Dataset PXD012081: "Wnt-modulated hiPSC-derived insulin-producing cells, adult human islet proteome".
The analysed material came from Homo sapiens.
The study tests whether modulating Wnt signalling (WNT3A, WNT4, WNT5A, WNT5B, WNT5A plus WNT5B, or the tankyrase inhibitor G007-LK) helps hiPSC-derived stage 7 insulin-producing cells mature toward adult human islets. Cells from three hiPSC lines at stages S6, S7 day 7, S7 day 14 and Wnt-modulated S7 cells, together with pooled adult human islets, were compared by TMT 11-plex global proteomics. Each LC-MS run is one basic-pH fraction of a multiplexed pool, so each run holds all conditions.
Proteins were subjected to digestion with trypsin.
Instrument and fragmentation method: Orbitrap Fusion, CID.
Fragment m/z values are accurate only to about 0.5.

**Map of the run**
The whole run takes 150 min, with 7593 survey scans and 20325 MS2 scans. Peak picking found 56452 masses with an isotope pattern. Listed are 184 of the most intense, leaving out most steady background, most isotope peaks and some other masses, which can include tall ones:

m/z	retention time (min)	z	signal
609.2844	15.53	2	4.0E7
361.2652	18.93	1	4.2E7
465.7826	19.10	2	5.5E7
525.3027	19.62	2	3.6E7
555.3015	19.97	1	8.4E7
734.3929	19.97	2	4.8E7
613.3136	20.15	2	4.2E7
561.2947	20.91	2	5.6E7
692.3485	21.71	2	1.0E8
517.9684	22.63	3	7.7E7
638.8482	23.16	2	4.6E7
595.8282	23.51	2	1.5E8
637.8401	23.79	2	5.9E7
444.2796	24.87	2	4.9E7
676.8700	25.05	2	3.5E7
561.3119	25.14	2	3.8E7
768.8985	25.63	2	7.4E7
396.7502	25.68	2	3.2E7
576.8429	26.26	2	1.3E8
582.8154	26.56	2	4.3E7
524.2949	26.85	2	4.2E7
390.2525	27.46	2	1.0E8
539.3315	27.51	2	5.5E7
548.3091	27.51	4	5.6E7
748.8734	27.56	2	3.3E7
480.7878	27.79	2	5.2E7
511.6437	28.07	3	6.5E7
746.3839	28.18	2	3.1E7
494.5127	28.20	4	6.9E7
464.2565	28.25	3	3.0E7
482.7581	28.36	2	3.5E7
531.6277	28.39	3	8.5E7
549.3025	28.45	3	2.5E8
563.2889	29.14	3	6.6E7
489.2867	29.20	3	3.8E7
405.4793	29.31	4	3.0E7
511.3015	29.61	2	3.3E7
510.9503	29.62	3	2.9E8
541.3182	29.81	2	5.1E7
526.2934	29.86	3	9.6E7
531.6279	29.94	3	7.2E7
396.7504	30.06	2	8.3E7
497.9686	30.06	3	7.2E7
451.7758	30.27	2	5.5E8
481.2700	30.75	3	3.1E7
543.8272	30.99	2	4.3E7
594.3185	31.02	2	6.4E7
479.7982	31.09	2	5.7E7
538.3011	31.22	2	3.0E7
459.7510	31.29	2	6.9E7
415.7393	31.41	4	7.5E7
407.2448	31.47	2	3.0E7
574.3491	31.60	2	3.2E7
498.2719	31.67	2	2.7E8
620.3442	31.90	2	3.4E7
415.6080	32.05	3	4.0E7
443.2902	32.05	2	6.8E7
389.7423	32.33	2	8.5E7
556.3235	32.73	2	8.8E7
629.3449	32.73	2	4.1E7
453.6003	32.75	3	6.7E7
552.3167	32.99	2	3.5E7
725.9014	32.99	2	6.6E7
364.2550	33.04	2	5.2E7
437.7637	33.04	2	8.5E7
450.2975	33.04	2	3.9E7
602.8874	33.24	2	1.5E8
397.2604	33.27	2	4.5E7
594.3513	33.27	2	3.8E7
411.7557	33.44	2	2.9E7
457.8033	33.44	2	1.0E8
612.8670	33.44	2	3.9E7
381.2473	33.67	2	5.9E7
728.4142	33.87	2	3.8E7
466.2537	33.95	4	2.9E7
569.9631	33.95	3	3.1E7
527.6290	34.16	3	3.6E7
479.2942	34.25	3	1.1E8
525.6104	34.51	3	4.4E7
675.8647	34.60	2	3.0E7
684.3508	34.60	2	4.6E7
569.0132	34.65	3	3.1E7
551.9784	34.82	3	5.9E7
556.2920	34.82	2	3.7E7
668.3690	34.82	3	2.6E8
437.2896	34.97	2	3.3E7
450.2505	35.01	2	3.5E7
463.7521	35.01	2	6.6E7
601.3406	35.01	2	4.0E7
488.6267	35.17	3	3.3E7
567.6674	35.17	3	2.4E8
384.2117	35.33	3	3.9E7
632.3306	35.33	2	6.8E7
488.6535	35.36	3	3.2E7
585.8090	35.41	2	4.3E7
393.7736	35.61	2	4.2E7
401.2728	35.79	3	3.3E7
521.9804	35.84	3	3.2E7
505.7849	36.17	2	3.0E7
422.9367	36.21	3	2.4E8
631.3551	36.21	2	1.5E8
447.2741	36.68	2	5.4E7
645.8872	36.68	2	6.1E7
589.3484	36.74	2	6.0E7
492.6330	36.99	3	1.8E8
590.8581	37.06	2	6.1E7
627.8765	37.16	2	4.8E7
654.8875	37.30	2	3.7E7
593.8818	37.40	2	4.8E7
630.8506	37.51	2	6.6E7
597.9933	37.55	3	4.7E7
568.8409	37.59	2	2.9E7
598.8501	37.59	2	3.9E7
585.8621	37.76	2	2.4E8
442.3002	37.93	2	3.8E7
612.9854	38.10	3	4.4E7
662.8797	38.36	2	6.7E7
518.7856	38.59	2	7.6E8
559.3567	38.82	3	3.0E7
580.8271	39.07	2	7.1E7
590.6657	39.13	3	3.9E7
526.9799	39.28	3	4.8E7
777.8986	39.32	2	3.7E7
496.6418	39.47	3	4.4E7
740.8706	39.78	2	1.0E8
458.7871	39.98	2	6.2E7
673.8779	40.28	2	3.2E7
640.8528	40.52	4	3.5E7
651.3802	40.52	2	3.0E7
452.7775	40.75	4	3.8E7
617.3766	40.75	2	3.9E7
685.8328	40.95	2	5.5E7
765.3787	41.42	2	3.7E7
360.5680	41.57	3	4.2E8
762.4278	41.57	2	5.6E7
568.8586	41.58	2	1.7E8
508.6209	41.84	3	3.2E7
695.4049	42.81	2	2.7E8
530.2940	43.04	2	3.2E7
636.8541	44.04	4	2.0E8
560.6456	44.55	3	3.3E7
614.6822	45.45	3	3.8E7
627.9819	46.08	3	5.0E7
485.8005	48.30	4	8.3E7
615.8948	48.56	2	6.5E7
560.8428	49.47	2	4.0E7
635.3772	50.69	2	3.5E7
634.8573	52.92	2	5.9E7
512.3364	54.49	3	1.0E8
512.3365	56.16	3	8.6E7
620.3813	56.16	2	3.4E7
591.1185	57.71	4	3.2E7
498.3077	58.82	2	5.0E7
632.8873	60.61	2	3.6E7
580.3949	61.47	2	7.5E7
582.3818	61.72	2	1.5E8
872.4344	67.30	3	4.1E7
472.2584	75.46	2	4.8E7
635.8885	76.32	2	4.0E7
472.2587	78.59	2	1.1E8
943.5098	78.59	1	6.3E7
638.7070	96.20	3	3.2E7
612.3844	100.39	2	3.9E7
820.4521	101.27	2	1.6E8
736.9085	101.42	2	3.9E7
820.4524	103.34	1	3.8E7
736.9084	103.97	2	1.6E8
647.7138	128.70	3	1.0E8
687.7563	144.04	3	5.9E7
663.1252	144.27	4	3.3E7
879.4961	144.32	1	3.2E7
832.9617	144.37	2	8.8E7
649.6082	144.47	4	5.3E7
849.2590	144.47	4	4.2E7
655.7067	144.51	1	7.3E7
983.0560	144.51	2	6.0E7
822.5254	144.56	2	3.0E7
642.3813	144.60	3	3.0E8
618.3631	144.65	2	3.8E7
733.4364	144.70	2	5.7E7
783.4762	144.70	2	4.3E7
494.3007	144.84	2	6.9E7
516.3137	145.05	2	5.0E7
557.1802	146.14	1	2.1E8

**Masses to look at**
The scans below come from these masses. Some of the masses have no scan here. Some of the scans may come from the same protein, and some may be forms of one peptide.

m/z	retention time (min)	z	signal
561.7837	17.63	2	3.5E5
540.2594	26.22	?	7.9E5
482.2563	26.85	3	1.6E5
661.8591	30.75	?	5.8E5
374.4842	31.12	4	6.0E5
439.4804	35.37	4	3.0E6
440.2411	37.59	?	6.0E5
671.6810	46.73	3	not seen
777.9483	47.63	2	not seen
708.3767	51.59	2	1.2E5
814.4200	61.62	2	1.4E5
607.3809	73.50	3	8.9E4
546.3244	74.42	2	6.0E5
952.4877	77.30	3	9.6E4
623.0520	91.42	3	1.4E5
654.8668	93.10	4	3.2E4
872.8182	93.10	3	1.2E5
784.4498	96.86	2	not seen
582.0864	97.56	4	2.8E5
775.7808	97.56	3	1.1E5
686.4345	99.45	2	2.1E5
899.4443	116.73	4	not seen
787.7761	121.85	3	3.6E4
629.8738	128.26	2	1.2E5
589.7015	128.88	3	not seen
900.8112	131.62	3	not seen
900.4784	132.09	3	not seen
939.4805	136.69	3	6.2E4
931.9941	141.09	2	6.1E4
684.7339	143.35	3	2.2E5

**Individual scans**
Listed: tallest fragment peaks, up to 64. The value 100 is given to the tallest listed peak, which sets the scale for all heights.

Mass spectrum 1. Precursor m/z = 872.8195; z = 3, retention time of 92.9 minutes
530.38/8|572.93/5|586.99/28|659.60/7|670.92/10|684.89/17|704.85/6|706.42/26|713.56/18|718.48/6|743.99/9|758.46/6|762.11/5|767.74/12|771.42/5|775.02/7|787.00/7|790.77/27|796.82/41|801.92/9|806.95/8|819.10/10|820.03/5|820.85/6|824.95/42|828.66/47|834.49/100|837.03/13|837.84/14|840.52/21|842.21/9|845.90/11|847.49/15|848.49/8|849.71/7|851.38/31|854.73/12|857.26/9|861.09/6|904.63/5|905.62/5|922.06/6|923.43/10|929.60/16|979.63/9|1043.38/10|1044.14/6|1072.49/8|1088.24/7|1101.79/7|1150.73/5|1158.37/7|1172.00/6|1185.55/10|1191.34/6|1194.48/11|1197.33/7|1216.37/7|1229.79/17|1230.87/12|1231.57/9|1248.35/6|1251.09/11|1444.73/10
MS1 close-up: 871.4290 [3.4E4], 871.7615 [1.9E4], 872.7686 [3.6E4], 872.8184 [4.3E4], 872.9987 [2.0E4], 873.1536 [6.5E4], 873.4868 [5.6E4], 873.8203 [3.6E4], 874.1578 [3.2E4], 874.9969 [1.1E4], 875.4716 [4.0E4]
Peak annotations: {"y7": 771.42, "y14": 1444.73, "y19^2+": 1101.79, "b5": 718.48, "b7^2+": 586.99, "b9^2+": 684.89, "b10^2+": 713.56, "b11^2+": 762.11, "b14^2+": 923.43, "b19^2+": 1194.48, "b19^3+": 796.82, "b20^2+": 1251.09, "b20^3+": 834.49}
Proposed peptide: (+229.16)-ANESSPK(+229.16)PVGPPPERDIASLP
Probability correct: 99%
From: Allograft inflammatory factor 1-like (AIF1L, Q9BQI0)

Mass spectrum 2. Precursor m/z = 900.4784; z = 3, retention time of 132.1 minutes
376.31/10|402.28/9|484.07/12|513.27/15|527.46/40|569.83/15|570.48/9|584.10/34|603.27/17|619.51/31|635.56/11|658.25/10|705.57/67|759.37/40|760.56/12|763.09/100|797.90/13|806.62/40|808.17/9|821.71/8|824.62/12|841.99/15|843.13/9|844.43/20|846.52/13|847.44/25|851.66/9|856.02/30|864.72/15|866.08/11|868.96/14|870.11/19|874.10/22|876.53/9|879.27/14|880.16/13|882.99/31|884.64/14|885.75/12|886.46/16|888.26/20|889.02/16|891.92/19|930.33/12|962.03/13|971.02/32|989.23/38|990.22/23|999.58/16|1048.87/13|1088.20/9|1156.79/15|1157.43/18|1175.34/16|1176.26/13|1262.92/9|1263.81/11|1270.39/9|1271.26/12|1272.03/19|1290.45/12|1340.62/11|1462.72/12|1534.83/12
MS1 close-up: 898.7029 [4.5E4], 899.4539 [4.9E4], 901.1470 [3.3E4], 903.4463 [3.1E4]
Peak annotations: {"y5": 603.27, "y7": 759.37, "y8": 888.26, "y9": 989.23, "y11": 1175.34, "y12": 1290.45, "y14": 1462.72, "b3^2+": 402.28, "b5^2+": 527.46, "b6^2+": 584.10, "b7^2+": 619.51, "b9^2+": 705.57, "b10^2+": 763.09, "b11^2+": 806.62, "b12^2+": 856.02, "b14^2+": 971.02, "b15^2+": 999.58, "b16^2+": 1048.87, "b18^2+": 1156.79, "b20^2+": 1262.92, "b14-H2O^2+": 962.03, "y4-H2O or b4^2+": 484.07, "y7 isotope": 760.56, "y9 isotope": 990.22, "y11 isotope": 1176.26}
Proposed peptide: (+229.16)-SK(+229.16)EYSIAGDDSVTEGVTDLVR
Probability correct: 99%
From: Small G protein signaling modulator 3 (SGSM3, Q96HU1)

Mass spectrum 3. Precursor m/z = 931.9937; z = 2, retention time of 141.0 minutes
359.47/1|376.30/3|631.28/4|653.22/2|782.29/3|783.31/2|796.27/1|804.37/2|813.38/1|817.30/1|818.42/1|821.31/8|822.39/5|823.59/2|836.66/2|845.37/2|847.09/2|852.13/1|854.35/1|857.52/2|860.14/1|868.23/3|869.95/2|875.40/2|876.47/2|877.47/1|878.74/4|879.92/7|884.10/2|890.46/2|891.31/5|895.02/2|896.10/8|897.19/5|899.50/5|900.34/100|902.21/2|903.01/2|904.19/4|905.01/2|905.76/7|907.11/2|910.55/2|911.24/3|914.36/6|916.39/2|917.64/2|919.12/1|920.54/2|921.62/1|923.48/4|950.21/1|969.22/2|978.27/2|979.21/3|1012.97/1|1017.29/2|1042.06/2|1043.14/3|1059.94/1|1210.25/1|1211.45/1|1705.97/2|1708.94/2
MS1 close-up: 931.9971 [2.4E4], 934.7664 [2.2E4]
Peak annotations: {"y1": 376.30, "y5": 821.31, "b3": 653.22, "b4": 782.29, "y5 isotope": 822.39}
Proposed peptide: (+229.16)-EFFEIM(+15.99)PNYAK(+229.16)
Probability correct: 90%
From: Propionyl-CoA carboxylase beta chain, mitochondrial (PCCB, P05166)

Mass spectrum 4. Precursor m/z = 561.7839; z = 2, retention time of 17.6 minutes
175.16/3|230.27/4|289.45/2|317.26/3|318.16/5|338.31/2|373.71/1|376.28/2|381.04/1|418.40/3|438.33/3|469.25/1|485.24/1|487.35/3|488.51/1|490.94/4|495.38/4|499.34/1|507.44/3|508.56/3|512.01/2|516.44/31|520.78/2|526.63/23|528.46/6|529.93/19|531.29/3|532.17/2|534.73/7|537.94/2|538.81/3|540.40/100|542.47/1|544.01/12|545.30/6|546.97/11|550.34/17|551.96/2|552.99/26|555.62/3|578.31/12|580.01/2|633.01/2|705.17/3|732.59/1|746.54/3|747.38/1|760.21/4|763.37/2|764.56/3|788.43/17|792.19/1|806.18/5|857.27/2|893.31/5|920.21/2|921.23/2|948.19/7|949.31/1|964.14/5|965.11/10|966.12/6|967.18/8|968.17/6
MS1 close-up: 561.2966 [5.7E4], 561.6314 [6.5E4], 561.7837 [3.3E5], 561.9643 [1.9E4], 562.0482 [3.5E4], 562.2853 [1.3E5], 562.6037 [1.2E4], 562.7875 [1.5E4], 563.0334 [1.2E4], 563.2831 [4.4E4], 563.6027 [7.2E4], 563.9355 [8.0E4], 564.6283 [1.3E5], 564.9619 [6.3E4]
Peak annotations: {"y1": 175.16, "y4": 545.30, "b1": 317.26, "b2": 418.40, "b3": 578.31, "b5": 788.43, "y2-NH3": 318.16, "a3": 550.34, "precursor-H2O^2+": 552.99}
Proposed peptide: (+229.16)-STC(+57.02)PLC(+57.02)R
Probability correct: 85%
Competing matches: (+229.16)-STC(+57.02)PIC(+57.02)R - 10%
From: E3 ubiquitin-protein ligase listerin (LTN1, O94822) (or a close relative)

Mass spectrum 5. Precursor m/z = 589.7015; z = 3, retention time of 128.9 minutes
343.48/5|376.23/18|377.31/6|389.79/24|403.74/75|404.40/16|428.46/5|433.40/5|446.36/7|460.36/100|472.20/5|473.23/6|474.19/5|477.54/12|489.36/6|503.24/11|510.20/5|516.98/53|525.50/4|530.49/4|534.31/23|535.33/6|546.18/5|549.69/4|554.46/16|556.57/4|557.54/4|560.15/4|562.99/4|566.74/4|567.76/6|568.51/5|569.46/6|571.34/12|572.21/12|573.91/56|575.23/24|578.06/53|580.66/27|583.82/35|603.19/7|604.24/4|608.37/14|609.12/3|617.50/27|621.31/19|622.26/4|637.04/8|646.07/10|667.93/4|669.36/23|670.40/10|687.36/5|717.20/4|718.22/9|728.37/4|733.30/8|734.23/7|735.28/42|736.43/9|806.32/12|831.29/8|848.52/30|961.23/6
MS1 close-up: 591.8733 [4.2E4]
Peak annotations: {"y1": 376.23, "y3": 534.31, "y4": 621.31, "y5": 735.28, "y6": 848.52, "b4": 669.36, "b5": 806.32, "b5^2+": 403.74, "b6^2+": 460.36, "b7^2+": 516.98, "b8^2+": 573.91, "b9^2+": 617.50, "b10^2+": 646.07, "b9-H2O^2+": 608.37, "b10-H2O^2+": 637.04, "precursor-H2O^3+": 583.82, "y1 isotope": 377.31, "y3 isotope": 535.33, "y4 isotope": 622.26, "b4 isotope": 670.40, "y5 isotope": 736.43}
Proposed peptide: (+229.16)-VLNLHLLNSGTK(+229.16)
Probability correct: 99%
From: Transmembrane protein 131 (TMEM131, Q92545)

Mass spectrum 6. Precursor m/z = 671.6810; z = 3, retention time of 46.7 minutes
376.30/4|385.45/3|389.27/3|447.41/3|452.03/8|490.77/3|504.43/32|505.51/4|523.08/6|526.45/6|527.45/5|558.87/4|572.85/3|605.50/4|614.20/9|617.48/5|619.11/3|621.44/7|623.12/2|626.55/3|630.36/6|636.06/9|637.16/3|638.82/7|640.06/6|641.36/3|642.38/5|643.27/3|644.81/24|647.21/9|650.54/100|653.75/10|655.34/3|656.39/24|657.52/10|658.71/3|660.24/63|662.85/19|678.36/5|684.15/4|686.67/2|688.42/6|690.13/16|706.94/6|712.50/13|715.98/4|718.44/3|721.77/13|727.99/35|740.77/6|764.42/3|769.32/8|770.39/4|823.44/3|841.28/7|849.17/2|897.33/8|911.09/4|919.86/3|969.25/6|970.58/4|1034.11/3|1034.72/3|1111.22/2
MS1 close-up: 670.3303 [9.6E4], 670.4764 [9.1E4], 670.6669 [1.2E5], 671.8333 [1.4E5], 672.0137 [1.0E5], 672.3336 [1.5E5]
Peak annotations: {"y3": 389.27, "y5": 655.34, "y6": 712.50, "y7": 841.28, "y8": 969.25, "b4": 656.39, "b5": 769.32, "b6": 897.33, "b14^2+": 919.86, "y10-NH3^2+ or y10-H2O^2+": 614.20, "b4 isotope": 657.52, "b5 isotope": 770.39}
Proposed peptide: (+229.16)-SPLELQM(+15.99)QEGEHTIR
Probability correct: 99%
From: GRB2-associated and regulator of MAPK protein 1 (GAREM1, Q9H706)

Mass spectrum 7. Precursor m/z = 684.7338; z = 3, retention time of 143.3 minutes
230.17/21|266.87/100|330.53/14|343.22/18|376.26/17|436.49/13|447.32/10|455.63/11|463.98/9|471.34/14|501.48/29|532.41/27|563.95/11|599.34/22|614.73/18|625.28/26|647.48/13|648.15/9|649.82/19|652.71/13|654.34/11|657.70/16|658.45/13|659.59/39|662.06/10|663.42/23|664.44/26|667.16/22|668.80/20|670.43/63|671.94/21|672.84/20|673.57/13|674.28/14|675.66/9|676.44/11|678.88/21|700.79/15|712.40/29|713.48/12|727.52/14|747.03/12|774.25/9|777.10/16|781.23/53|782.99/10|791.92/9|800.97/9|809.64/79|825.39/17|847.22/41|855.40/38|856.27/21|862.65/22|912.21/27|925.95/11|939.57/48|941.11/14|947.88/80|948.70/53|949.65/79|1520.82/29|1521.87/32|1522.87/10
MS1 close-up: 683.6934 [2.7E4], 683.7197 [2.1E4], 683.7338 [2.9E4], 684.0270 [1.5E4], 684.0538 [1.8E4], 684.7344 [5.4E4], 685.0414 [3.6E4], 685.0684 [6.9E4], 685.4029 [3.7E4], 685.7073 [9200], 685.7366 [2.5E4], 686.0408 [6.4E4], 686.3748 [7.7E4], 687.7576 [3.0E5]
Peak annotations: {"y2": 532.41, "y2^2+": 266.87, "y3": 647.48, "y8^2+": 563.95, "y9^2+": 614.73, "y11^2+": 727.52, "y12^2+": 791.92, "y13^2+": 855.40, "b1": 343.22, "b2": 471.34, "b3": 599.34, "b4": 712.40, "b5": 825.39, "b10^2+": 659.59, "b12": 1520.82, "b13^2+": 939.57, "y10-H2O^2+": 662.06, "precursor-H2O^3+": 678.88, "b4 isotope": 713.48, "b12 isotope": 1521.87}
Proposed peptide: (+229.16)-IQQILTSTGFSDK(+229.16)R
Probability correct: 99%
From: Dimethyladenosine transferase (DIMT1, Q9UNQ2)

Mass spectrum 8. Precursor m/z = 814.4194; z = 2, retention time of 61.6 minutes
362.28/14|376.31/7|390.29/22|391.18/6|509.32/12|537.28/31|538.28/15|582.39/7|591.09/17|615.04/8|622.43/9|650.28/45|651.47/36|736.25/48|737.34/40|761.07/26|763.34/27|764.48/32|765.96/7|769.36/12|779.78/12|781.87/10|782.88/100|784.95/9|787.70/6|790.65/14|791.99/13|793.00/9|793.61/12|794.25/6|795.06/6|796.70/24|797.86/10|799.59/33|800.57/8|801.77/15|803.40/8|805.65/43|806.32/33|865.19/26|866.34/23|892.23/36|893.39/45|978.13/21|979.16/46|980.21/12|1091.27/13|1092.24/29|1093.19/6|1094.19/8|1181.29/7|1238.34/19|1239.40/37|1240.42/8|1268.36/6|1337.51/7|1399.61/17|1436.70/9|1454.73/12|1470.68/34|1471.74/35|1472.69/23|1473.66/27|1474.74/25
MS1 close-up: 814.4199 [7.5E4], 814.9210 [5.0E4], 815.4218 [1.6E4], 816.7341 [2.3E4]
Peak annotations: {"y7": 736.25, "y8": 865.19, "y10": 1091.27, "y11": 1238.34, "b1": 390.29, "b2": 537.28, "b3": 650.28, "b4": 763.34, "b5": 892.23, "b10-NH3": 1337.51, "b11-NH3": 1436.70, "a1": 362.28, "a2": 509.32, "a3": 622.43, "precursor-H2O^2+": 805.65, "precursor-NH3^2+": 806.32, "b1 isotope": 391.18, "b2 isotope": 538.28}
Proposed peptide: (+229.16)-C(+57.02)FLLESNSSSVR
Probability correct: 99%
From: E3 ubiquitin-protein ligase UBR4 (UBR4, Q5T4S7)

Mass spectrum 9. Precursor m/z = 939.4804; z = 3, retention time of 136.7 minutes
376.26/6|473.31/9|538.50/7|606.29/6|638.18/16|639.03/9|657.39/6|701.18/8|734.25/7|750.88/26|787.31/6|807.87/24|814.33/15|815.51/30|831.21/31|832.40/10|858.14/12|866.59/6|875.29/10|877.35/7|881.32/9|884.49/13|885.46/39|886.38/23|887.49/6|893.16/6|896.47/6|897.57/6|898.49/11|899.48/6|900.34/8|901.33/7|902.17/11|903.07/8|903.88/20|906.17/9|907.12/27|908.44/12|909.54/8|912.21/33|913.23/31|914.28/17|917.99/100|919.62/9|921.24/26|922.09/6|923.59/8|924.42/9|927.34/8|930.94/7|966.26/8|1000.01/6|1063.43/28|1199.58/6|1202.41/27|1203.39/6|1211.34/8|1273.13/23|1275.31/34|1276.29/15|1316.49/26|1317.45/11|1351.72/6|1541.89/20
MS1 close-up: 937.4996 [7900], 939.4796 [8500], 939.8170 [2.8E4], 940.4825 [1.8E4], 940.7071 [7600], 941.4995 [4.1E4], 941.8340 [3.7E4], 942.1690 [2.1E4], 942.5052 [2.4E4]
Peak annotations: {"y6": 734.25, "y7": 831.21, "y8": 902.17, "y11": 1275.31, "y11^2+": 638.18, "y13^2+": 750.88, "y14^2+": 807.87, "y16^3+": 606.29, "b4": 701.18, "b5": 814.33, "b9": 1202.41, "b10": 1316.49, "b14^2+": 884.49, "b21^2+": 1273.13, "b14-H2O^2+": 875.29, "b20-H2O^2+": 1199.58, "y7 isotope": 832.40, "y8 isotope": 903.07, "b9 isotope": 1203.39, "y11 isotope": 1276.29, "b10 isotope": 1317.45}
Proposed peptide: (+229.16)-VVSWLVSSDNPQPEM(+15.99)APPVHEPR
Probability correct: 99%
From: Segment polarity protein dishevelled homolog DVL-2 (DVL2, O14641)

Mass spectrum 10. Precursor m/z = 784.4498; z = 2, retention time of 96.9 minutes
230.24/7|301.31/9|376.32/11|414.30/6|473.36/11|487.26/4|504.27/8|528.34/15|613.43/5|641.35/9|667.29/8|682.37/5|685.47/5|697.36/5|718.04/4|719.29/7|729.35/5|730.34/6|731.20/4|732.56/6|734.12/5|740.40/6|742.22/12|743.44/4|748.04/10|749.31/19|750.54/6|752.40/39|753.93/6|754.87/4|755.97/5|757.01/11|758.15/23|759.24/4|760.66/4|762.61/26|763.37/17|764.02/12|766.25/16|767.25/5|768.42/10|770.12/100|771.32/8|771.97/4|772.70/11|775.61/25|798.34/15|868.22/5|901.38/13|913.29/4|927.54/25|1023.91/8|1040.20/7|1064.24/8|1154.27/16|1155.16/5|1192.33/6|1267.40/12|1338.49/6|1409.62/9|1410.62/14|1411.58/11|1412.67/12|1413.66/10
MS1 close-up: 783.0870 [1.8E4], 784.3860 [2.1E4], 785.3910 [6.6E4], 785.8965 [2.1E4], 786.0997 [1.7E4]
Peak annotations: {"y1": 376.32, "y2": 504.27, "y3": 667.29, "y4": 798.34, "y5": 927.54, "y7": 1154.27, "y8": 1267.40, "b1": 301.31, "b2": 414.30, "b3": 528.34, "b4": 641.35, "b5": 770.12, "b6": 901.38, "b7": 1064.24, "b8": 1192.33, "y2-NH3": 487.26, "b5-H2O": 752.40, "precursor-H2O^2+": 775.61, "b5 isotope": 771.32, "y7 isotope": 1155.16}
Proposed peptide: (+229.16)-AINIEMYQK(+229.16)
Probability correct: 99%
From: RUN and FYVE domain-containing protein 2 (RUFY2, Q8WXA3)

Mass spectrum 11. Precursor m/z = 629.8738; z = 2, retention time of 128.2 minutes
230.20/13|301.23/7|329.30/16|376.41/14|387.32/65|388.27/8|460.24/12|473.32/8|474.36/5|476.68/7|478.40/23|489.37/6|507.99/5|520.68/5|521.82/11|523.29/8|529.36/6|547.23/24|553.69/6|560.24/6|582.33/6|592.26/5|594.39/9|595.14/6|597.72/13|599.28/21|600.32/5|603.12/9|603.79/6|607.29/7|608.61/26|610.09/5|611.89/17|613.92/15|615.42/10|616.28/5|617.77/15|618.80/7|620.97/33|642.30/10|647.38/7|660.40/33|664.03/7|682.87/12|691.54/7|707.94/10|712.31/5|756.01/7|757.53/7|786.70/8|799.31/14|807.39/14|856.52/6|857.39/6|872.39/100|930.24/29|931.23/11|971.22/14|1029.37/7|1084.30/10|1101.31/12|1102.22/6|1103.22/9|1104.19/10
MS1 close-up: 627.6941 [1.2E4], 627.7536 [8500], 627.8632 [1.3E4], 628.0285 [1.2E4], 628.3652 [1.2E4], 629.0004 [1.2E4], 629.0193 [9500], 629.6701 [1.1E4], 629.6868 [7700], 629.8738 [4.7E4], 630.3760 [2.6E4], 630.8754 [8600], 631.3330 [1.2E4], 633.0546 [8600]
Peak annotations: {"y3": 387.32, "y5": 599.28, "y6": 712.31, "y7": 799.31, "y8": 930.24, "b1": 329.30, "b2": 460.24, "b3": 547.23, "b4": 660.40, "b5": 757.53, "b6": 872.39, "y5-NH3": 582.33, "b3-H2O": 529.36, "b4-H2O": 642.30, "a1": 301.23, "precursor-H2O^2+": 620.97, "y3 isotope": 388.27, "y5 isotope": 600.32, "y8 isotope": 931.23}
Proposed peptide: (+229.16)-VMSIPDVIR
Probability correct: 99%
From: cAMP-dependent protein kinase catalytic subunit PRKX (PRKX, P51817) (or a close relative)

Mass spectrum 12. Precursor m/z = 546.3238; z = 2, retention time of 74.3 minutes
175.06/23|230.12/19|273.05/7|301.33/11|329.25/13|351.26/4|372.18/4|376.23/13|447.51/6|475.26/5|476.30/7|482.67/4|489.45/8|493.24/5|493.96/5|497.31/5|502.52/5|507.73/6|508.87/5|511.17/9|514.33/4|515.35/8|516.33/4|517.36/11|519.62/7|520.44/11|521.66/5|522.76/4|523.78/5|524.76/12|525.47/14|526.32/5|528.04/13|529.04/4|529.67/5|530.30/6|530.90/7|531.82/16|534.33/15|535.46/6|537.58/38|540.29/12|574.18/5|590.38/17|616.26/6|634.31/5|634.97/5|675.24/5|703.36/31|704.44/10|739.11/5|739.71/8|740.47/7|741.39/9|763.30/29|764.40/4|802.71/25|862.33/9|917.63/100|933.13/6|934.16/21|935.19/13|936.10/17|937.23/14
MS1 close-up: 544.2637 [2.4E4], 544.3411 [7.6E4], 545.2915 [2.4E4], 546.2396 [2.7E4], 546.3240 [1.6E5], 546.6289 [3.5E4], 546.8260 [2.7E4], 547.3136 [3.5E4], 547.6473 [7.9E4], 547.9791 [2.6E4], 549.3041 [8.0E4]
Peak annotations: {"y1": 175.06, "y5": 616.26, "y6": 763.30, "b1": 329.25, "b2": 476.30, "b3": 590.38, "b4": 703.36, "b5": 802.71, "b6": 917.63, "y2-NH3": 273.05, "y3-NH3": 372.18, "a1": 301.33, "precursor-H2O^2+": 537.58, "b4 isotope": 704.44, "y6 isotope": 764.40}
Proposed peptide: (+229.16)-VFNIVDR
Probability correct: 99%
From: E3 ubiquitin-protein ligase listerin (LTN1, O94822)

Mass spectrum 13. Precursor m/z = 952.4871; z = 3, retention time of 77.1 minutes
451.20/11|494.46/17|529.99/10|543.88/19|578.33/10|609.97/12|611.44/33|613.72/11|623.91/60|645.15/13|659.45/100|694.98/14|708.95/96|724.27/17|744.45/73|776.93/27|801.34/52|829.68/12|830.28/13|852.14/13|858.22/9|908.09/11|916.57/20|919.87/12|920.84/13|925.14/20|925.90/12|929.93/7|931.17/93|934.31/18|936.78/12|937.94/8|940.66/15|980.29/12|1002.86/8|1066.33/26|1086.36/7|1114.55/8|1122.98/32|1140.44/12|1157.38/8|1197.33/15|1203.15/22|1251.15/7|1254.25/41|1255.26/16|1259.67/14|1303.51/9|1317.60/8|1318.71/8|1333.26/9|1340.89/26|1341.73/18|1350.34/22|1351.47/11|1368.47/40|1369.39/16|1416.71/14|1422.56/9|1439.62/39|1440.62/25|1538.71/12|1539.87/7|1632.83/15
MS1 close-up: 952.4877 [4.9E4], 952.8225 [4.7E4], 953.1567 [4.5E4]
Peak annotations: {"y3": 451.20, "y4": 611.44, "y5": 724.27, "y6": 852.14, "y7": 980.29, "y8": 1140.44, "y9": 1197.33, "y10": 1254.25, "y11": 1368.47, "y12": 1439.62, "y13": 1538.71, "b5^2+": 494.46, "b6": 1086.36, "b6^2+": 543.88, "b7^2+": 623.91, "b8": 1317.60, "b8^2+": 659.45, "b9": 1416.71, "b9^2+": 708.95, "b11^2+": 801.34, "b12^2+": 830.28, "b13^2+": 858.22, "b15^2+": 1002.86, "b16^2+": 1066.33, "b17^2+": 1122.98, "b18^2+": 1203.15, "b19^2+": 1259.67, "b20^2+": 1340.89, "y12-NH3": 1422.56, "a3 or b10^2+": 744.45, "y10 isotope": 1255.26, "b8 isotope": 1318.71, "y11 isotope": 1369.39, "y12 isotope": 1440.62, "y13 isotope": 1539.87}
Proposed peptide: (+229.16)-QK(+229.16)GTNVC(+57.02)AVANGGC(+57.02)QQLC(+57.02)LYR
Probability correct: 99%
From: Prolow-density lipoprotein receptor-related protein 1 (LRP1, Q07954)

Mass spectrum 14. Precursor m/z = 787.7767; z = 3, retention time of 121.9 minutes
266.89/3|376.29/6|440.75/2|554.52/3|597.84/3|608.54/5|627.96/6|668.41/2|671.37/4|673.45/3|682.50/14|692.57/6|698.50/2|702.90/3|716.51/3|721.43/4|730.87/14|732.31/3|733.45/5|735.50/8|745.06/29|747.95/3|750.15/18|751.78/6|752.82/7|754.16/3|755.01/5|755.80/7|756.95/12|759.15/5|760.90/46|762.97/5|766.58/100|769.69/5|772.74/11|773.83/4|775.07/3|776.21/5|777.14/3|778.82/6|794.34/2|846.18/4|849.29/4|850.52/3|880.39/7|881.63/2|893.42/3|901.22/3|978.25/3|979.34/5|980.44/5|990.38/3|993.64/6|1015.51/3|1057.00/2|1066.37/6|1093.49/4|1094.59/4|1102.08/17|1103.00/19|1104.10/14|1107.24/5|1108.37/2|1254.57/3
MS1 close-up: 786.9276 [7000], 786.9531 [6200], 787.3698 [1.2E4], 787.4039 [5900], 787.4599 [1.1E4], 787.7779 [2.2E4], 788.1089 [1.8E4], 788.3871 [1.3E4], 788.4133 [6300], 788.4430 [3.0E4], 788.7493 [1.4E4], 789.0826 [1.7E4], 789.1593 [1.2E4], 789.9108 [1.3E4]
Peak annotations: {"y2": 733.45, "y3": 880.39, "y8^2+": 756.95, "y12^2+": 980.44, "b5": 750.15, "b6": 849.29, "b7": 978.25, "b8": 1107.24, "b10-H2O^2+": 682.50, "b8 isotope": 1108.37}
Proposed peptide: (+229.16)-TAC(+57.02)TSVEEFQVFK(+229.16)K(+229.16)
Probability correct: 99%
From: Transcription termination factor 4, mitochondrial (MTERF4, Q7Z6M4)

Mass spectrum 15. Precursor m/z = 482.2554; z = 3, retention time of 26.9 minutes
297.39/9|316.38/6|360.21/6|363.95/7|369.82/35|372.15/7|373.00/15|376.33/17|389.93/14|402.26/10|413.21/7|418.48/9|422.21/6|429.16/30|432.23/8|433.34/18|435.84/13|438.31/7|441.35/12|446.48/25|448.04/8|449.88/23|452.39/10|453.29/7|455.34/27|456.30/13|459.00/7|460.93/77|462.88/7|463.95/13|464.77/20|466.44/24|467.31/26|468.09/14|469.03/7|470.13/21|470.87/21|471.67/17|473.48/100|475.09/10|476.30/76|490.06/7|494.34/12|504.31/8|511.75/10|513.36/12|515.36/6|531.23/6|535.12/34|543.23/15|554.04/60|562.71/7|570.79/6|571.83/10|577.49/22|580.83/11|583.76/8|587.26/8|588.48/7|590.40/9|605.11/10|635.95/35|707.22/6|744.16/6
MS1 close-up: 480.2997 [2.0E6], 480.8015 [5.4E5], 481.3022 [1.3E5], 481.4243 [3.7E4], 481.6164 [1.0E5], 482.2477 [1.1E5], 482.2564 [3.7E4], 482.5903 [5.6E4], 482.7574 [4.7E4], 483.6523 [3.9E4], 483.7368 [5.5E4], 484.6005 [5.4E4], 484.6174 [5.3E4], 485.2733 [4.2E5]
Peak annotations: -
Proposed peptide: no peptide assigned

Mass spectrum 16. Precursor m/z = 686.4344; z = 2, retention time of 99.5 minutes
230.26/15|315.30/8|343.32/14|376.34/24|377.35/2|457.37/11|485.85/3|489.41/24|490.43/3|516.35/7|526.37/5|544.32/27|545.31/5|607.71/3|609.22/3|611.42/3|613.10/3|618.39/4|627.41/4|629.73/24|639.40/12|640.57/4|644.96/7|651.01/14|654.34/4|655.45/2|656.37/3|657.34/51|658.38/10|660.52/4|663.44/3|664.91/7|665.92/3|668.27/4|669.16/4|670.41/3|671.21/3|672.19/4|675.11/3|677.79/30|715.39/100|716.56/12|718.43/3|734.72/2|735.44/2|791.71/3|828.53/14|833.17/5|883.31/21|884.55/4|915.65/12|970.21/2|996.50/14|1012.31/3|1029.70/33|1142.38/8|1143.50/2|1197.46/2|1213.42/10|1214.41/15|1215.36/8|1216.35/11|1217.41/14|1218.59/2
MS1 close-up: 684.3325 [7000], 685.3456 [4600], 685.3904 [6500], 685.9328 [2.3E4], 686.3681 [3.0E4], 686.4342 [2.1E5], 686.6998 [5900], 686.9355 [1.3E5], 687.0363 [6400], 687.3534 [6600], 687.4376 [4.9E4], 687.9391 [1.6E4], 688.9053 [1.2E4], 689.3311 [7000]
Peak annotations: {"y1": 376.34, "y2": 489.41, "y3": 618.39, "y4": 715.39, "y5": 828.53, "y6": 915.65, "y7": 1029.70, "b1": 343.32, "b2": 457.37, "b3": 544.32, "b4": 657.34, "b6": 883.31, "b7": 996.50, "b3-H2O": 526.37, "b4-H2O": 639.40, "a1": 315.30, "a3": 516.35, "precursor-H2O^2+": 677.79, "y1 isotope": 377.35, "y2 isotope": 490.43, "b3 isotope": 545.31, "b4-H2O isotope": 640.57, "b4 isotope": 658.38, "y4 isotope": 716.56}
Proposed peptide: (+229.16)-INSLPEIK(+229.16)
Probability correct: 99%
From: E3 ubiquitin-protein ligase RNF139 (RNF139, Q8WU17)

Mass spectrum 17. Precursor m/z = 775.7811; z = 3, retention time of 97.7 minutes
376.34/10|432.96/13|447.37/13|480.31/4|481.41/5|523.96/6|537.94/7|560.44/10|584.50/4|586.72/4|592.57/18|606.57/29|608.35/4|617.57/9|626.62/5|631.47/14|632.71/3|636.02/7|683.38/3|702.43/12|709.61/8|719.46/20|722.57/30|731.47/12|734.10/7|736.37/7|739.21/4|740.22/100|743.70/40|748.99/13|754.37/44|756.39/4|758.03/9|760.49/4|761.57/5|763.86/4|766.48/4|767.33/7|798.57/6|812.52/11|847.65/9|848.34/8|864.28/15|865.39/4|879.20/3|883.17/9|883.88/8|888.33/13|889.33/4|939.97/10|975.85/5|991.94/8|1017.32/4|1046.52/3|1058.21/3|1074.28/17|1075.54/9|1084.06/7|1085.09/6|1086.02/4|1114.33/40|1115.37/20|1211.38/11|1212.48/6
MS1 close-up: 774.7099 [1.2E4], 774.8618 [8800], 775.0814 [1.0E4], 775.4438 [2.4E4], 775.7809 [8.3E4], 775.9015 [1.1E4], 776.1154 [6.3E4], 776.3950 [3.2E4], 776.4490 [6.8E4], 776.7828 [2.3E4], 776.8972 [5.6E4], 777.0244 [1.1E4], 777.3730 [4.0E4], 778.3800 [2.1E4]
Peak annotations: {"y1": 376.34, "y2": 447.37, "y3": 560.44, "y4": 631.47, "y5": 702.43, "y6": 888.33, "y8": 1114.33, "y11^2+": 731.47, "y15^2+": 991.94, "b2": 480.31, "b3": 608.35, "b4": 736.37, "b5": 864.28, "b5^2+": 432.96, "b7": 1074.28, "b8": 1211.38, "b8^2+": 606.57, "b10^2+": 719.46, "b11^2+": 812.52, "b13^2+": 883.17, "b14^2+": 939.97, "b5 isotope": 865.39, "y6 isotope": 889.33, "y8 isotope": 1115.37, "b8 isotope": 1212.48}
Proposed peptide: (+229.16)-LHQQQPLHPEWAALAK(+229.16)
Probability correct: 99%
From: Methylmalonyl-CoA mutase, mitochondrial (MMUT, P22033)

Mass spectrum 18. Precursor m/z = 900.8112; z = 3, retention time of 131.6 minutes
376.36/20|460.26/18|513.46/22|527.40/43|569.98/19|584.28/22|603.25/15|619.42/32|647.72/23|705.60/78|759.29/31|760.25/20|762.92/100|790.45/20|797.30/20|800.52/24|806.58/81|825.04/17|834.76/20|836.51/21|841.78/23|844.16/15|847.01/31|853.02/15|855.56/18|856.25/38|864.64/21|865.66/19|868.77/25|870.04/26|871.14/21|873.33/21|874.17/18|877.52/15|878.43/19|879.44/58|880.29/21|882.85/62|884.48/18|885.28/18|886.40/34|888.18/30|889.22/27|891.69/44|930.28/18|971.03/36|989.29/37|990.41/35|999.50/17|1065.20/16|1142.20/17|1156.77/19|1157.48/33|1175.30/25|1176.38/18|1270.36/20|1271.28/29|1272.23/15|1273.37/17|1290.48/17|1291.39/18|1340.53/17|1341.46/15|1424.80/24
Peak annotations: {"y5": 603.25, "y7": 759.29, "y8": 888.18, "y9": 989.29, "y11": 1175.30, "y12": 1290.48, "b5^2+": 527.40, "b7^2+": 619.42, "b8^2+": 647.72, "b9^2+": 705.60, "b10^2+": 762.92, "b11^2+": 806.58, "b12^2+": 856.25, "b14^2+": 971.03, "b15^2+": 999.50, "b18^2+": 1157.48, "b11-H2O^2+": 797.30, "b12-H2O^2+": 847.01, "y11 isotope": 1176.38}
Proposed peptide: (+229.16)-SK(+229.16)EYSIAGDDSVTEGVTDLVR via the M+1 peak
Probability correct: 99%
From: Small G protein signaling modulator 3 (SGSM3, Q96HU1)

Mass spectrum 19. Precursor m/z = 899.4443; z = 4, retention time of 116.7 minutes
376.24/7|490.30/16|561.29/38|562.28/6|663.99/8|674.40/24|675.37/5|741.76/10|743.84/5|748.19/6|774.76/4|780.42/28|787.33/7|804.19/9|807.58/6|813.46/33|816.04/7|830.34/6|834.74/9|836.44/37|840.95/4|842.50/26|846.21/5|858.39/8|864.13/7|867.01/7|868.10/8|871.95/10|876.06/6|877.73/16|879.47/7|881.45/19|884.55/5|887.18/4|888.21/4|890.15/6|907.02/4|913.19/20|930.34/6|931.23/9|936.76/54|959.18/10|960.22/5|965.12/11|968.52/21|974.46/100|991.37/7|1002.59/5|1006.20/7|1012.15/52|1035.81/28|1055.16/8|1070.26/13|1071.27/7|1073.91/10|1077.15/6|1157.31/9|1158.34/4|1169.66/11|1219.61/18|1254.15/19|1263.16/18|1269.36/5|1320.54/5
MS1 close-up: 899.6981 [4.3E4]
Peak annotations: {"y1": 376.24, "y2": 490.30, "y3": 561.29, "y4": 674.40, "y5": 787.33, "y6": 858.39, "y14^2+": 876.06, "y17^2+": 1055.16, "y20^3+": 836.44, "b10^2+": 663.99, "b15^2+": 991.37, "b18^3+": 780.42, "b19^2+": 1219.61, "b19^3+": 813.46, "b20^2+": 1263.16, "b20^3+": 842.50, "b22^3+": 913.19, "b23^3+": 936.76, "b24^3+": 974.46, "b25^3+": 1012.15, "b26^3+": 1035.81, "b27^3+": 1073.91, "y14-H2O^2+": 867.01, "y20^2+ or b20-H2O^2+": 1254.15, "y3 isotope": 562.28, "y4 isotope": 675.37}
Proposed peptide: (+229.16)-TALLESDEHTC(+57.02)PTC(+57.02)HQNDVSPDALIANK(+229.16)
Probability correct: 99%
From: E3 ubiquitin-protein ligase RBBP6 (RBBP6, Q7Z6E9)

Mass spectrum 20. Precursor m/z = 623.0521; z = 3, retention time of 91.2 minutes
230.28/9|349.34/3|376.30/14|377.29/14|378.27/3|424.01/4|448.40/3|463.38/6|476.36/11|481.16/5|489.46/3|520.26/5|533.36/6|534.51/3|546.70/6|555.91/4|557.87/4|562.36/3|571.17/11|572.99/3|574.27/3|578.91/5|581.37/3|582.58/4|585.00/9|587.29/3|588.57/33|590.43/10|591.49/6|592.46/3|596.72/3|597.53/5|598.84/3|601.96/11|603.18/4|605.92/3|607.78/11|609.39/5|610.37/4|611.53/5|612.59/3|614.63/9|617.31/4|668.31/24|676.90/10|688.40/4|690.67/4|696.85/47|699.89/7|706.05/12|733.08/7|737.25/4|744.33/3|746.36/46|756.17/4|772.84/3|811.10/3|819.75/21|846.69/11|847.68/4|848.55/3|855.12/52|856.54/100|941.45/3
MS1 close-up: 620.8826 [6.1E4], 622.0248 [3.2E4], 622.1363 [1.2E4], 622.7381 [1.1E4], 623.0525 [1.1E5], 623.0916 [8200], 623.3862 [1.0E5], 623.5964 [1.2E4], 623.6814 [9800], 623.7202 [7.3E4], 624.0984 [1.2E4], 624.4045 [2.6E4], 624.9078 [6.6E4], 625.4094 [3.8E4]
Peak annotations: {"y1": 376.30, "y3": 846.69, "y5^2+": 562.36, "y8^2+": 668.31, "y9^2+": 696.85, "b1": 377.29, "b2": 476.36, "b3": 533.36, "a1": 349.34, "a2": 448.40, "b10^2+ or y10^2+": 746.36, "b1 isotope": 378.27, "b3 isotope": 534.51, "y3 isotope": 847.68}
Proposed peptide: (+229.16)-FVGPGGYNLK(+229.16)K(+229.16)
Probability correct: 99%
From: Polyribonucleotide nucleotidyltransferase 1, mitochondrial (PNPT1, Q8TCS8)

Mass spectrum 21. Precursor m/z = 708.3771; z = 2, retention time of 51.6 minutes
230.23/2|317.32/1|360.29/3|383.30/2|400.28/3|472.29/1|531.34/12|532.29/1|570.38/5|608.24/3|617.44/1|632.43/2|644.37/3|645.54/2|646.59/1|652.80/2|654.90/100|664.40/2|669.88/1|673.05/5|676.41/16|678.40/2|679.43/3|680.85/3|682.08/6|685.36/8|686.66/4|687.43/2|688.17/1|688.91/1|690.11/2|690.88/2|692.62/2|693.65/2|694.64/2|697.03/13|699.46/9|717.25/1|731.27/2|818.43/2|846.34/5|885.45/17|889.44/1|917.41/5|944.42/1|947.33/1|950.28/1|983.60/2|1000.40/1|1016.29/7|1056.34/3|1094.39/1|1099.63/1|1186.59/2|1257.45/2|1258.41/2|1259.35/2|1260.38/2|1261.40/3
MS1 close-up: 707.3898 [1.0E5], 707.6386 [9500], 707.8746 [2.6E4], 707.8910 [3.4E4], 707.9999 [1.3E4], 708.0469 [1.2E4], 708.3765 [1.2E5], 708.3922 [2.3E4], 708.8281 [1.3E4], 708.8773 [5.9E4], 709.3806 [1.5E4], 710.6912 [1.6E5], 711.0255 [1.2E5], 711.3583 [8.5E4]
Peak annotations: {"y3": 400.28, "y5": 570.38, "y7": 885.45, "b3": 531.34, "b5": 846.34, "b6": 917.41, "y3-NH3": 383.30, "y8-NH3": 983.60, "b3 isotope": 532.29}
Proposed peptide: (+229.16)-SVDWEAVPQR
Probability correct: 99%
From: cAMP-dependent protein kinase catalytic subunit PRKX (PRKX, P51817)

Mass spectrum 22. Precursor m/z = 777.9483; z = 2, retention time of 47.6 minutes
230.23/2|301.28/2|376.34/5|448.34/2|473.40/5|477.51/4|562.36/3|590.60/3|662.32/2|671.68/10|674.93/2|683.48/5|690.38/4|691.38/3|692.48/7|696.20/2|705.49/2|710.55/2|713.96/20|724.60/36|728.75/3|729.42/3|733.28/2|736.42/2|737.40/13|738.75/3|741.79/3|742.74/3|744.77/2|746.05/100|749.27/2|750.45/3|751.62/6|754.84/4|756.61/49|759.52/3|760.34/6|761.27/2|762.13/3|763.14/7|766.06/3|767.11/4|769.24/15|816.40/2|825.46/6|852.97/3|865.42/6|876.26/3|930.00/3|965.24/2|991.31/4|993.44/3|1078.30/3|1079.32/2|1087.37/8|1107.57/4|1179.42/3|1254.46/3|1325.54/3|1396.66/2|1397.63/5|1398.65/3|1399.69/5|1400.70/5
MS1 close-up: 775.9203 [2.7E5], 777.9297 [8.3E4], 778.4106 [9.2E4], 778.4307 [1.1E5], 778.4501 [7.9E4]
Peak annotations: {"y1": 376.34, "y2": 477.51, "y3": 590.60, "y6": 865.42, "y7": 993.44, "y8": 1107.57, "b1": 301.28, "b2": 448.34, "b3": 562.36, "b4": 690.38, "b5-H2O": 759.52, "a4": 662.32, "precursor-H2O^2+": 769.24}
Proposed peptide: (+229.16)-AFNQSSTLTK(+229.16)
Probability correct: 90%
From: Zinc finger protein 714 (ZNF714, Q96N38) (or a close relative)

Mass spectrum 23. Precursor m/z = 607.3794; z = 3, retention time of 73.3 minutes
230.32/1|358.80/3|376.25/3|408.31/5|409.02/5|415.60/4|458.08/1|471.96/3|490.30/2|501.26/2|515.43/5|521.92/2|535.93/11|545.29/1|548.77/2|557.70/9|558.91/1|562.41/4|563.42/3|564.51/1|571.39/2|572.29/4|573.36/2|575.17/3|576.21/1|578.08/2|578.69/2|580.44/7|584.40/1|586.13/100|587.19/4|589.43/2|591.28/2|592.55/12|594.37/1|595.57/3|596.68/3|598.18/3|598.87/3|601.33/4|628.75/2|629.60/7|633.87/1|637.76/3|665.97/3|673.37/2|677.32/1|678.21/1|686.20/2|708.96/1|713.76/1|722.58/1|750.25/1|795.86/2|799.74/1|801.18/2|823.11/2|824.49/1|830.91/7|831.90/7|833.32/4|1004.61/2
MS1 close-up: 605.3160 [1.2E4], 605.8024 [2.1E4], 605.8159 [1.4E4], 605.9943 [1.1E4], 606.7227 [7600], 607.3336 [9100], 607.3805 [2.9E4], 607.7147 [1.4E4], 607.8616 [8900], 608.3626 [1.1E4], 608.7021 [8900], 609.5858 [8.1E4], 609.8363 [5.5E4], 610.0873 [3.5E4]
Peak annotations: {"y1": 376.25, "y2": 490.30, "b2^2+": 358.80, "b4^2+": 471.96, "b5^2+": 535.93, "b6^2+": 592.55, "b7^2+": 665.97}
Proposed peptide: (+229.16)-K(+229.16)EILQIM(+15.99)NK(+229.16)
Probability correct: 99%
From: Polyribonucleotide nucleotidyltransferase 1, mitochondrial (PNPT1, Q8TCS8)

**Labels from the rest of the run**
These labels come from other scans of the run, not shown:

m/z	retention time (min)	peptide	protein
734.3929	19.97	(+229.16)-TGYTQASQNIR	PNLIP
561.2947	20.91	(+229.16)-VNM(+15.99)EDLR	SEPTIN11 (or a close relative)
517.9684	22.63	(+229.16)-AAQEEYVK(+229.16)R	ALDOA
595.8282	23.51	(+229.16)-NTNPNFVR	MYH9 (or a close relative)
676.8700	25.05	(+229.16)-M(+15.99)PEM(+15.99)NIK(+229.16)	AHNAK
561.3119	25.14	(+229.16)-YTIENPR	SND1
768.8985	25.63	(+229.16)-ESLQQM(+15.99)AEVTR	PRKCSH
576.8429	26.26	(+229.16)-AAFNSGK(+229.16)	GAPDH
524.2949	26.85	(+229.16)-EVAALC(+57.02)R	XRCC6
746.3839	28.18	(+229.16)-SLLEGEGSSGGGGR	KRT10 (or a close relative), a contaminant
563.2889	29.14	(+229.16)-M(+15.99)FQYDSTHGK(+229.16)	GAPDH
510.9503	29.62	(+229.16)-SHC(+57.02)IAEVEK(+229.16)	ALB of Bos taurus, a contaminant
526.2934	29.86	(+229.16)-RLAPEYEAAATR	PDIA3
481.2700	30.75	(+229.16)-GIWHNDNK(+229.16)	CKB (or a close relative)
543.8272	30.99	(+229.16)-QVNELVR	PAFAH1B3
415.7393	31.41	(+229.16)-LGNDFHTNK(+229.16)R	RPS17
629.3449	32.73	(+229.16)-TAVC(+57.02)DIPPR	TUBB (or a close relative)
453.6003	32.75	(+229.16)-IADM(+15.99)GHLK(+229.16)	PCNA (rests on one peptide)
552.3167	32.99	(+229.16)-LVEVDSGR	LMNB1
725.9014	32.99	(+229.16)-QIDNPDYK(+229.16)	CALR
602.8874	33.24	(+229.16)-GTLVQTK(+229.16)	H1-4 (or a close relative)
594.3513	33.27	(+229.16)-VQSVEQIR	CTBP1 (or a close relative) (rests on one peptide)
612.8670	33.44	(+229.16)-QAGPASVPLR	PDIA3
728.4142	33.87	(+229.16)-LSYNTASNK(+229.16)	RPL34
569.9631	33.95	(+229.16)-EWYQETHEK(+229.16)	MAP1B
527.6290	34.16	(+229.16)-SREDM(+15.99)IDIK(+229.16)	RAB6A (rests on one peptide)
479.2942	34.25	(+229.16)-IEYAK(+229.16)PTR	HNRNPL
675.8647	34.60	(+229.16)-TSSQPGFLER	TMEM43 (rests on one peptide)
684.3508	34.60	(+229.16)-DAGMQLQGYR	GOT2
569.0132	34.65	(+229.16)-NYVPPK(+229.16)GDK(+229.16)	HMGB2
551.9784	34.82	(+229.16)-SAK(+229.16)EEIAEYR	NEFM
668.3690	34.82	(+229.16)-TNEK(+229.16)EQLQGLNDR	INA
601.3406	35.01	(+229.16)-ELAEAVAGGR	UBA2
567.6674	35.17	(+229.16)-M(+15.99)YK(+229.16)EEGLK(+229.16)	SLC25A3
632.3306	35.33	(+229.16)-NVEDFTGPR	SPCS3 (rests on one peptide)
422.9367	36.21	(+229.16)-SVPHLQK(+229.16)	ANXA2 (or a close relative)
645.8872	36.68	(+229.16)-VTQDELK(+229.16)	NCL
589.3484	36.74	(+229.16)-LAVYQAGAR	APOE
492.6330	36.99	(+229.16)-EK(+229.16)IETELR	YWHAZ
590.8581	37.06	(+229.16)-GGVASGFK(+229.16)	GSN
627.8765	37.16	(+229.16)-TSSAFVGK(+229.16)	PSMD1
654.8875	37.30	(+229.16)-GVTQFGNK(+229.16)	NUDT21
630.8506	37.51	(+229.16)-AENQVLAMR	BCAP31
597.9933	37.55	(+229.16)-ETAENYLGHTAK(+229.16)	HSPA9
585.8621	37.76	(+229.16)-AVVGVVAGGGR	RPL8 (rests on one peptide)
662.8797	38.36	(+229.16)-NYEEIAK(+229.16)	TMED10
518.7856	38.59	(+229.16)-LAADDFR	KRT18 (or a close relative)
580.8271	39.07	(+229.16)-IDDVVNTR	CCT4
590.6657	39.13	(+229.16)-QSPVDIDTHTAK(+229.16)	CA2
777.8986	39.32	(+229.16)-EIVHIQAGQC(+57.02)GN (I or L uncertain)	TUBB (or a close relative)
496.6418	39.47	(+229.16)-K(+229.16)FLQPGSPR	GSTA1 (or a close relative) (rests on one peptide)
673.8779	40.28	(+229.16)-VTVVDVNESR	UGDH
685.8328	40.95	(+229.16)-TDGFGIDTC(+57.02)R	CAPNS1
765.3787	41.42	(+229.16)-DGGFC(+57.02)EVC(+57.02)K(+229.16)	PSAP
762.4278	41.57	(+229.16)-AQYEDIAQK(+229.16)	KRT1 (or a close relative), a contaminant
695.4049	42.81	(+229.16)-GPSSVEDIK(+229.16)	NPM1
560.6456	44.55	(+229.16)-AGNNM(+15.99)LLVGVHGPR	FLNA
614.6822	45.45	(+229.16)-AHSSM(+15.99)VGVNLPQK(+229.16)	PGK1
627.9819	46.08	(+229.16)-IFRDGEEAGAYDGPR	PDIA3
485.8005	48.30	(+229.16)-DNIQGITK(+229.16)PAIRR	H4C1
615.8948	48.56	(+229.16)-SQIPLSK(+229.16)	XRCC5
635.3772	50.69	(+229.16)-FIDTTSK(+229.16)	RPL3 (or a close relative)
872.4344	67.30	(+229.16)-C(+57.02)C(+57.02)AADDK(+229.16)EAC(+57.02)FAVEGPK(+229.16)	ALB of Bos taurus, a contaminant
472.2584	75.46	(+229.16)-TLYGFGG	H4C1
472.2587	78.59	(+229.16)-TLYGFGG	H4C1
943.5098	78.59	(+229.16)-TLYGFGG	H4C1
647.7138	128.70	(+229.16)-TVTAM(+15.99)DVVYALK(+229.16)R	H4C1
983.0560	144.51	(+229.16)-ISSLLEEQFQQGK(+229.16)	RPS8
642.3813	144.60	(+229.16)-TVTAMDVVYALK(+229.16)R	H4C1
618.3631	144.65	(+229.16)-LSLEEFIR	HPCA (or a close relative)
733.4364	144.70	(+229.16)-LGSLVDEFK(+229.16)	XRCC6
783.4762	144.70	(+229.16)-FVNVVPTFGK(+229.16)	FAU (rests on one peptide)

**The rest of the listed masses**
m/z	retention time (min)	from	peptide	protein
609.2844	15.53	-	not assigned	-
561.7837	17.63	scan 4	(+229.16)-STC(+57.02)PLC(+57.02)R	LTN1 (or a close relative)
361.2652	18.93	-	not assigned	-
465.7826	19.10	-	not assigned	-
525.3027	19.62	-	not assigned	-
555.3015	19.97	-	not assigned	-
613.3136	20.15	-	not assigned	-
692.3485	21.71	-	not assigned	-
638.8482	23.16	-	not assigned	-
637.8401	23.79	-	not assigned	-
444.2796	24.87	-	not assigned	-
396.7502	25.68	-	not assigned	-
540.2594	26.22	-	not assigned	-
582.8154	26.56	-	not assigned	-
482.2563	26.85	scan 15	not assigned	-
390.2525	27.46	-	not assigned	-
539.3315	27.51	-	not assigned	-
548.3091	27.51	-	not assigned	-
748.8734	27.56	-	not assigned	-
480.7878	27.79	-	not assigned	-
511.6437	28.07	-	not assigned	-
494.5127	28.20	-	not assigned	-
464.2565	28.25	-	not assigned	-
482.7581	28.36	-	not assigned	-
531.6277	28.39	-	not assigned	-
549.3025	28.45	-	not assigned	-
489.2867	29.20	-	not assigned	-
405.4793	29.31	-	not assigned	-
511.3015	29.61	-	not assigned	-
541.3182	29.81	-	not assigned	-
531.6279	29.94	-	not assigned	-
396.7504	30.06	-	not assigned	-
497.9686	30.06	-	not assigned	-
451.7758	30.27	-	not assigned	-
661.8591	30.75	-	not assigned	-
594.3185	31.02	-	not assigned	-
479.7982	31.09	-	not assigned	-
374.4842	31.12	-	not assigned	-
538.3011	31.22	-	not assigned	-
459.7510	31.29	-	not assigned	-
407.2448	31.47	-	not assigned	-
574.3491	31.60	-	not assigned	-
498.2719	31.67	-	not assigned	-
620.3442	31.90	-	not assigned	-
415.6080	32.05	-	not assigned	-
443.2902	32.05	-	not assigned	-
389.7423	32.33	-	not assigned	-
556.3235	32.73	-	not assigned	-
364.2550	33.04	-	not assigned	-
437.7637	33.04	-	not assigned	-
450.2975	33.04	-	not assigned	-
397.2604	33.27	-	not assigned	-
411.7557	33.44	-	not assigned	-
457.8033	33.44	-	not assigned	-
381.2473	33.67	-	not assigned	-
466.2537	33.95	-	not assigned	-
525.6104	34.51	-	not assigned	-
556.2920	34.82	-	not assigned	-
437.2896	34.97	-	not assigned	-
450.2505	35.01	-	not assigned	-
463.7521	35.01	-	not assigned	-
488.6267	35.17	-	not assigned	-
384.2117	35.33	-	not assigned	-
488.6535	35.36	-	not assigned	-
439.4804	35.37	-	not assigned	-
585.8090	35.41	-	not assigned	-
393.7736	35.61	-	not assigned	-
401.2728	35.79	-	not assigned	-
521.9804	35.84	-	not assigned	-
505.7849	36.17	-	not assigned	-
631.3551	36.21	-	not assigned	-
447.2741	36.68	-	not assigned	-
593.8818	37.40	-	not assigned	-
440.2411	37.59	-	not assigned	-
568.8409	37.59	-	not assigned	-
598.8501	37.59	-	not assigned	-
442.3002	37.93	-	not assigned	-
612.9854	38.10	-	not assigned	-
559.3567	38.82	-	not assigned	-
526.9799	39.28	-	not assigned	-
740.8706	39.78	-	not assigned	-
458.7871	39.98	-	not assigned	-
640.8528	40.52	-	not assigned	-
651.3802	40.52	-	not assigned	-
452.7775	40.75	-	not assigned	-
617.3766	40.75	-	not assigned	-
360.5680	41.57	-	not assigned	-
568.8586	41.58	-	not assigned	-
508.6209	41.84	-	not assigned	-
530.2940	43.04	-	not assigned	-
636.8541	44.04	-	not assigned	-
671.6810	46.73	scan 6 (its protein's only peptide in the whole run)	(+229.16)-SPLELQM(+15.99)QEGEHTIR	GAREM1 (rests on one peptide)
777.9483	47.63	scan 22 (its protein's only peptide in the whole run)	(+229.16)-AFNQSSTLTK(+229.16)	ZNF714 (or a close relative) (rests on one peptide)
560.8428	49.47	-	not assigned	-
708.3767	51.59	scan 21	(+229.16)-SVDWEAVPQR	PRKX
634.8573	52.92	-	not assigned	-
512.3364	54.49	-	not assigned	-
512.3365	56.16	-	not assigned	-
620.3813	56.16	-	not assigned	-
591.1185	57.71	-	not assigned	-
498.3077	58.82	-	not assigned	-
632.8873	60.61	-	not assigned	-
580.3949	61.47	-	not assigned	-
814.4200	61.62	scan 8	(+229.16)-C(+57.02)FLLESNSSSVR	UBR4
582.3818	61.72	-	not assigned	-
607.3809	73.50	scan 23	(+229.16)-K(+229.16)EILQIM(+15.99)NK(+229.16)	PNPT1
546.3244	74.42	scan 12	(+229.16)-VFNIVDR	LTN1
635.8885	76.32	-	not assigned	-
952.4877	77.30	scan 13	(+229.16)-QK(+229.16)GTNVC(+57.02)AVANGGC(+57.02)QQLC(+57.02)LYR	LRP1
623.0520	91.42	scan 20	(+229.16)-FVGPGGYNLK(+229.16)K(+229.16)	PNPT1
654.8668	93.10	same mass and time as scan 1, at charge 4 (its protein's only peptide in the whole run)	(+229.16)-ANESSPK(+229.16)PVGPPPERDIASLP	AIF1L (rests on one peptide)
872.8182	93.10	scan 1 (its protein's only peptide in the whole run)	(+229.16)-ANESSPK(+229.16)PVGPPPERDIASLP	AIF1L (rests on one peptide)
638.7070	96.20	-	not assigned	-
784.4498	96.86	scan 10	(+229.16)-AINIEMYQK(+229.16)	RUFY2
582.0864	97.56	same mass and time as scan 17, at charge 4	(+229.16)-LHQQQPLHPEWAALAK(+229.16)	MMUT
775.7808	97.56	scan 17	(+229.16)-LHQQQPLHPEWAALAK(+229.16)	MMUT
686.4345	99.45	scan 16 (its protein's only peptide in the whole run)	(+229.16)-INSLPEIK(+229.16)	RNF139 (rests on one peptide)
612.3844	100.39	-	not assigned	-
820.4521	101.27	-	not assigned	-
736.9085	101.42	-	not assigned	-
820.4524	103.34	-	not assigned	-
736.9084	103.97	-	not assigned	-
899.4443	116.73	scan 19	(+229.16)-TALLESDEHTC(+57.02)PTC(+57.02)HQNDVSPDALIANK(+229.16)	RBBP6
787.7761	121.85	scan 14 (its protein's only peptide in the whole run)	(+229.16)-TAC(+57.02)TSVEEFQVFK(+229.16)K(+229.16)	MTERF4 (rests on one peptide)
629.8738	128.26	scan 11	(+229.16)-VMSIPDVIR	PRKX (or a close relative)
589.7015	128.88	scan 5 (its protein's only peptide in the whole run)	(+229.16)-VLNLHLLNSGTK(+229.16)	TMEM131 (rests on one peptide)
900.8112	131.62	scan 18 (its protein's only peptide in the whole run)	(+229.16)-SK(+229.16)EYSIAGDDSVTEGVTDLVR via the M+1 peak	SGSM3 (rests on one peptide)
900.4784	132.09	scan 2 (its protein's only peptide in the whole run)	(+229.16)-SK(+229.16)EYSIAGDDSVTEGVTDLVR	SGSM3 (rests on one peptide)
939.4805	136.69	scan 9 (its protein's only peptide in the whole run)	(+229.16)-VVSWLVSSDNPQPEM(+15.99)APPVHEPR	DVL2 (rests on one peptide)
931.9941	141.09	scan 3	(+229.16)-EFFEIM(+15.99)PNYAK(+229.16)	PCCB
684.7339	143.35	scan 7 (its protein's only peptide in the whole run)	(+229.16)-IQQILTSTGFSDK(+229.16)R	DIMT1 (rests on one peptide)
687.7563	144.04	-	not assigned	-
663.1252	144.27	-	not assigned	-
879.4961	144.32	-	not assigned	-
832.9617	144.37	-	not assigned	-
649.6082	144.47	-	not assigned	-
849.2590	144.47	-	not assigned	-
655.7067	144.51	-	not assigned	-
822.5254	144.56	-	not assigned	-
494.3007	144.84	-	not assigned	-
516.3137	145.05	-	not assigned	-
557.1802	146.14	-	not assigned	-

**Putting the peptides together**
- Scans 4 and 12: 2 peptides of E3 ubiquitin-protein ligase listerin (LTN1, O94822). These scans cover residues 1590-1596 and 1756-1762 of its 1766 residues. 1 of the peptides could also come from a close relative.
- Scans 11 and 21: 2 peptides of cAMP-dependent protein kinase catalytic subunit PRKX (PRKX, P51817). These scans cover residues 79-87 and 305-314 of its 358 residues. 1 of the peptides could also come from a close relative.
- Scans 20 and 23: 2 peptides of Polyribonucleotide nucleotidyltransferase 1, mitochondrial (PNPT1, Q8TCS8). These scans cover residues 583-591 and 620-630 of its 783 residues.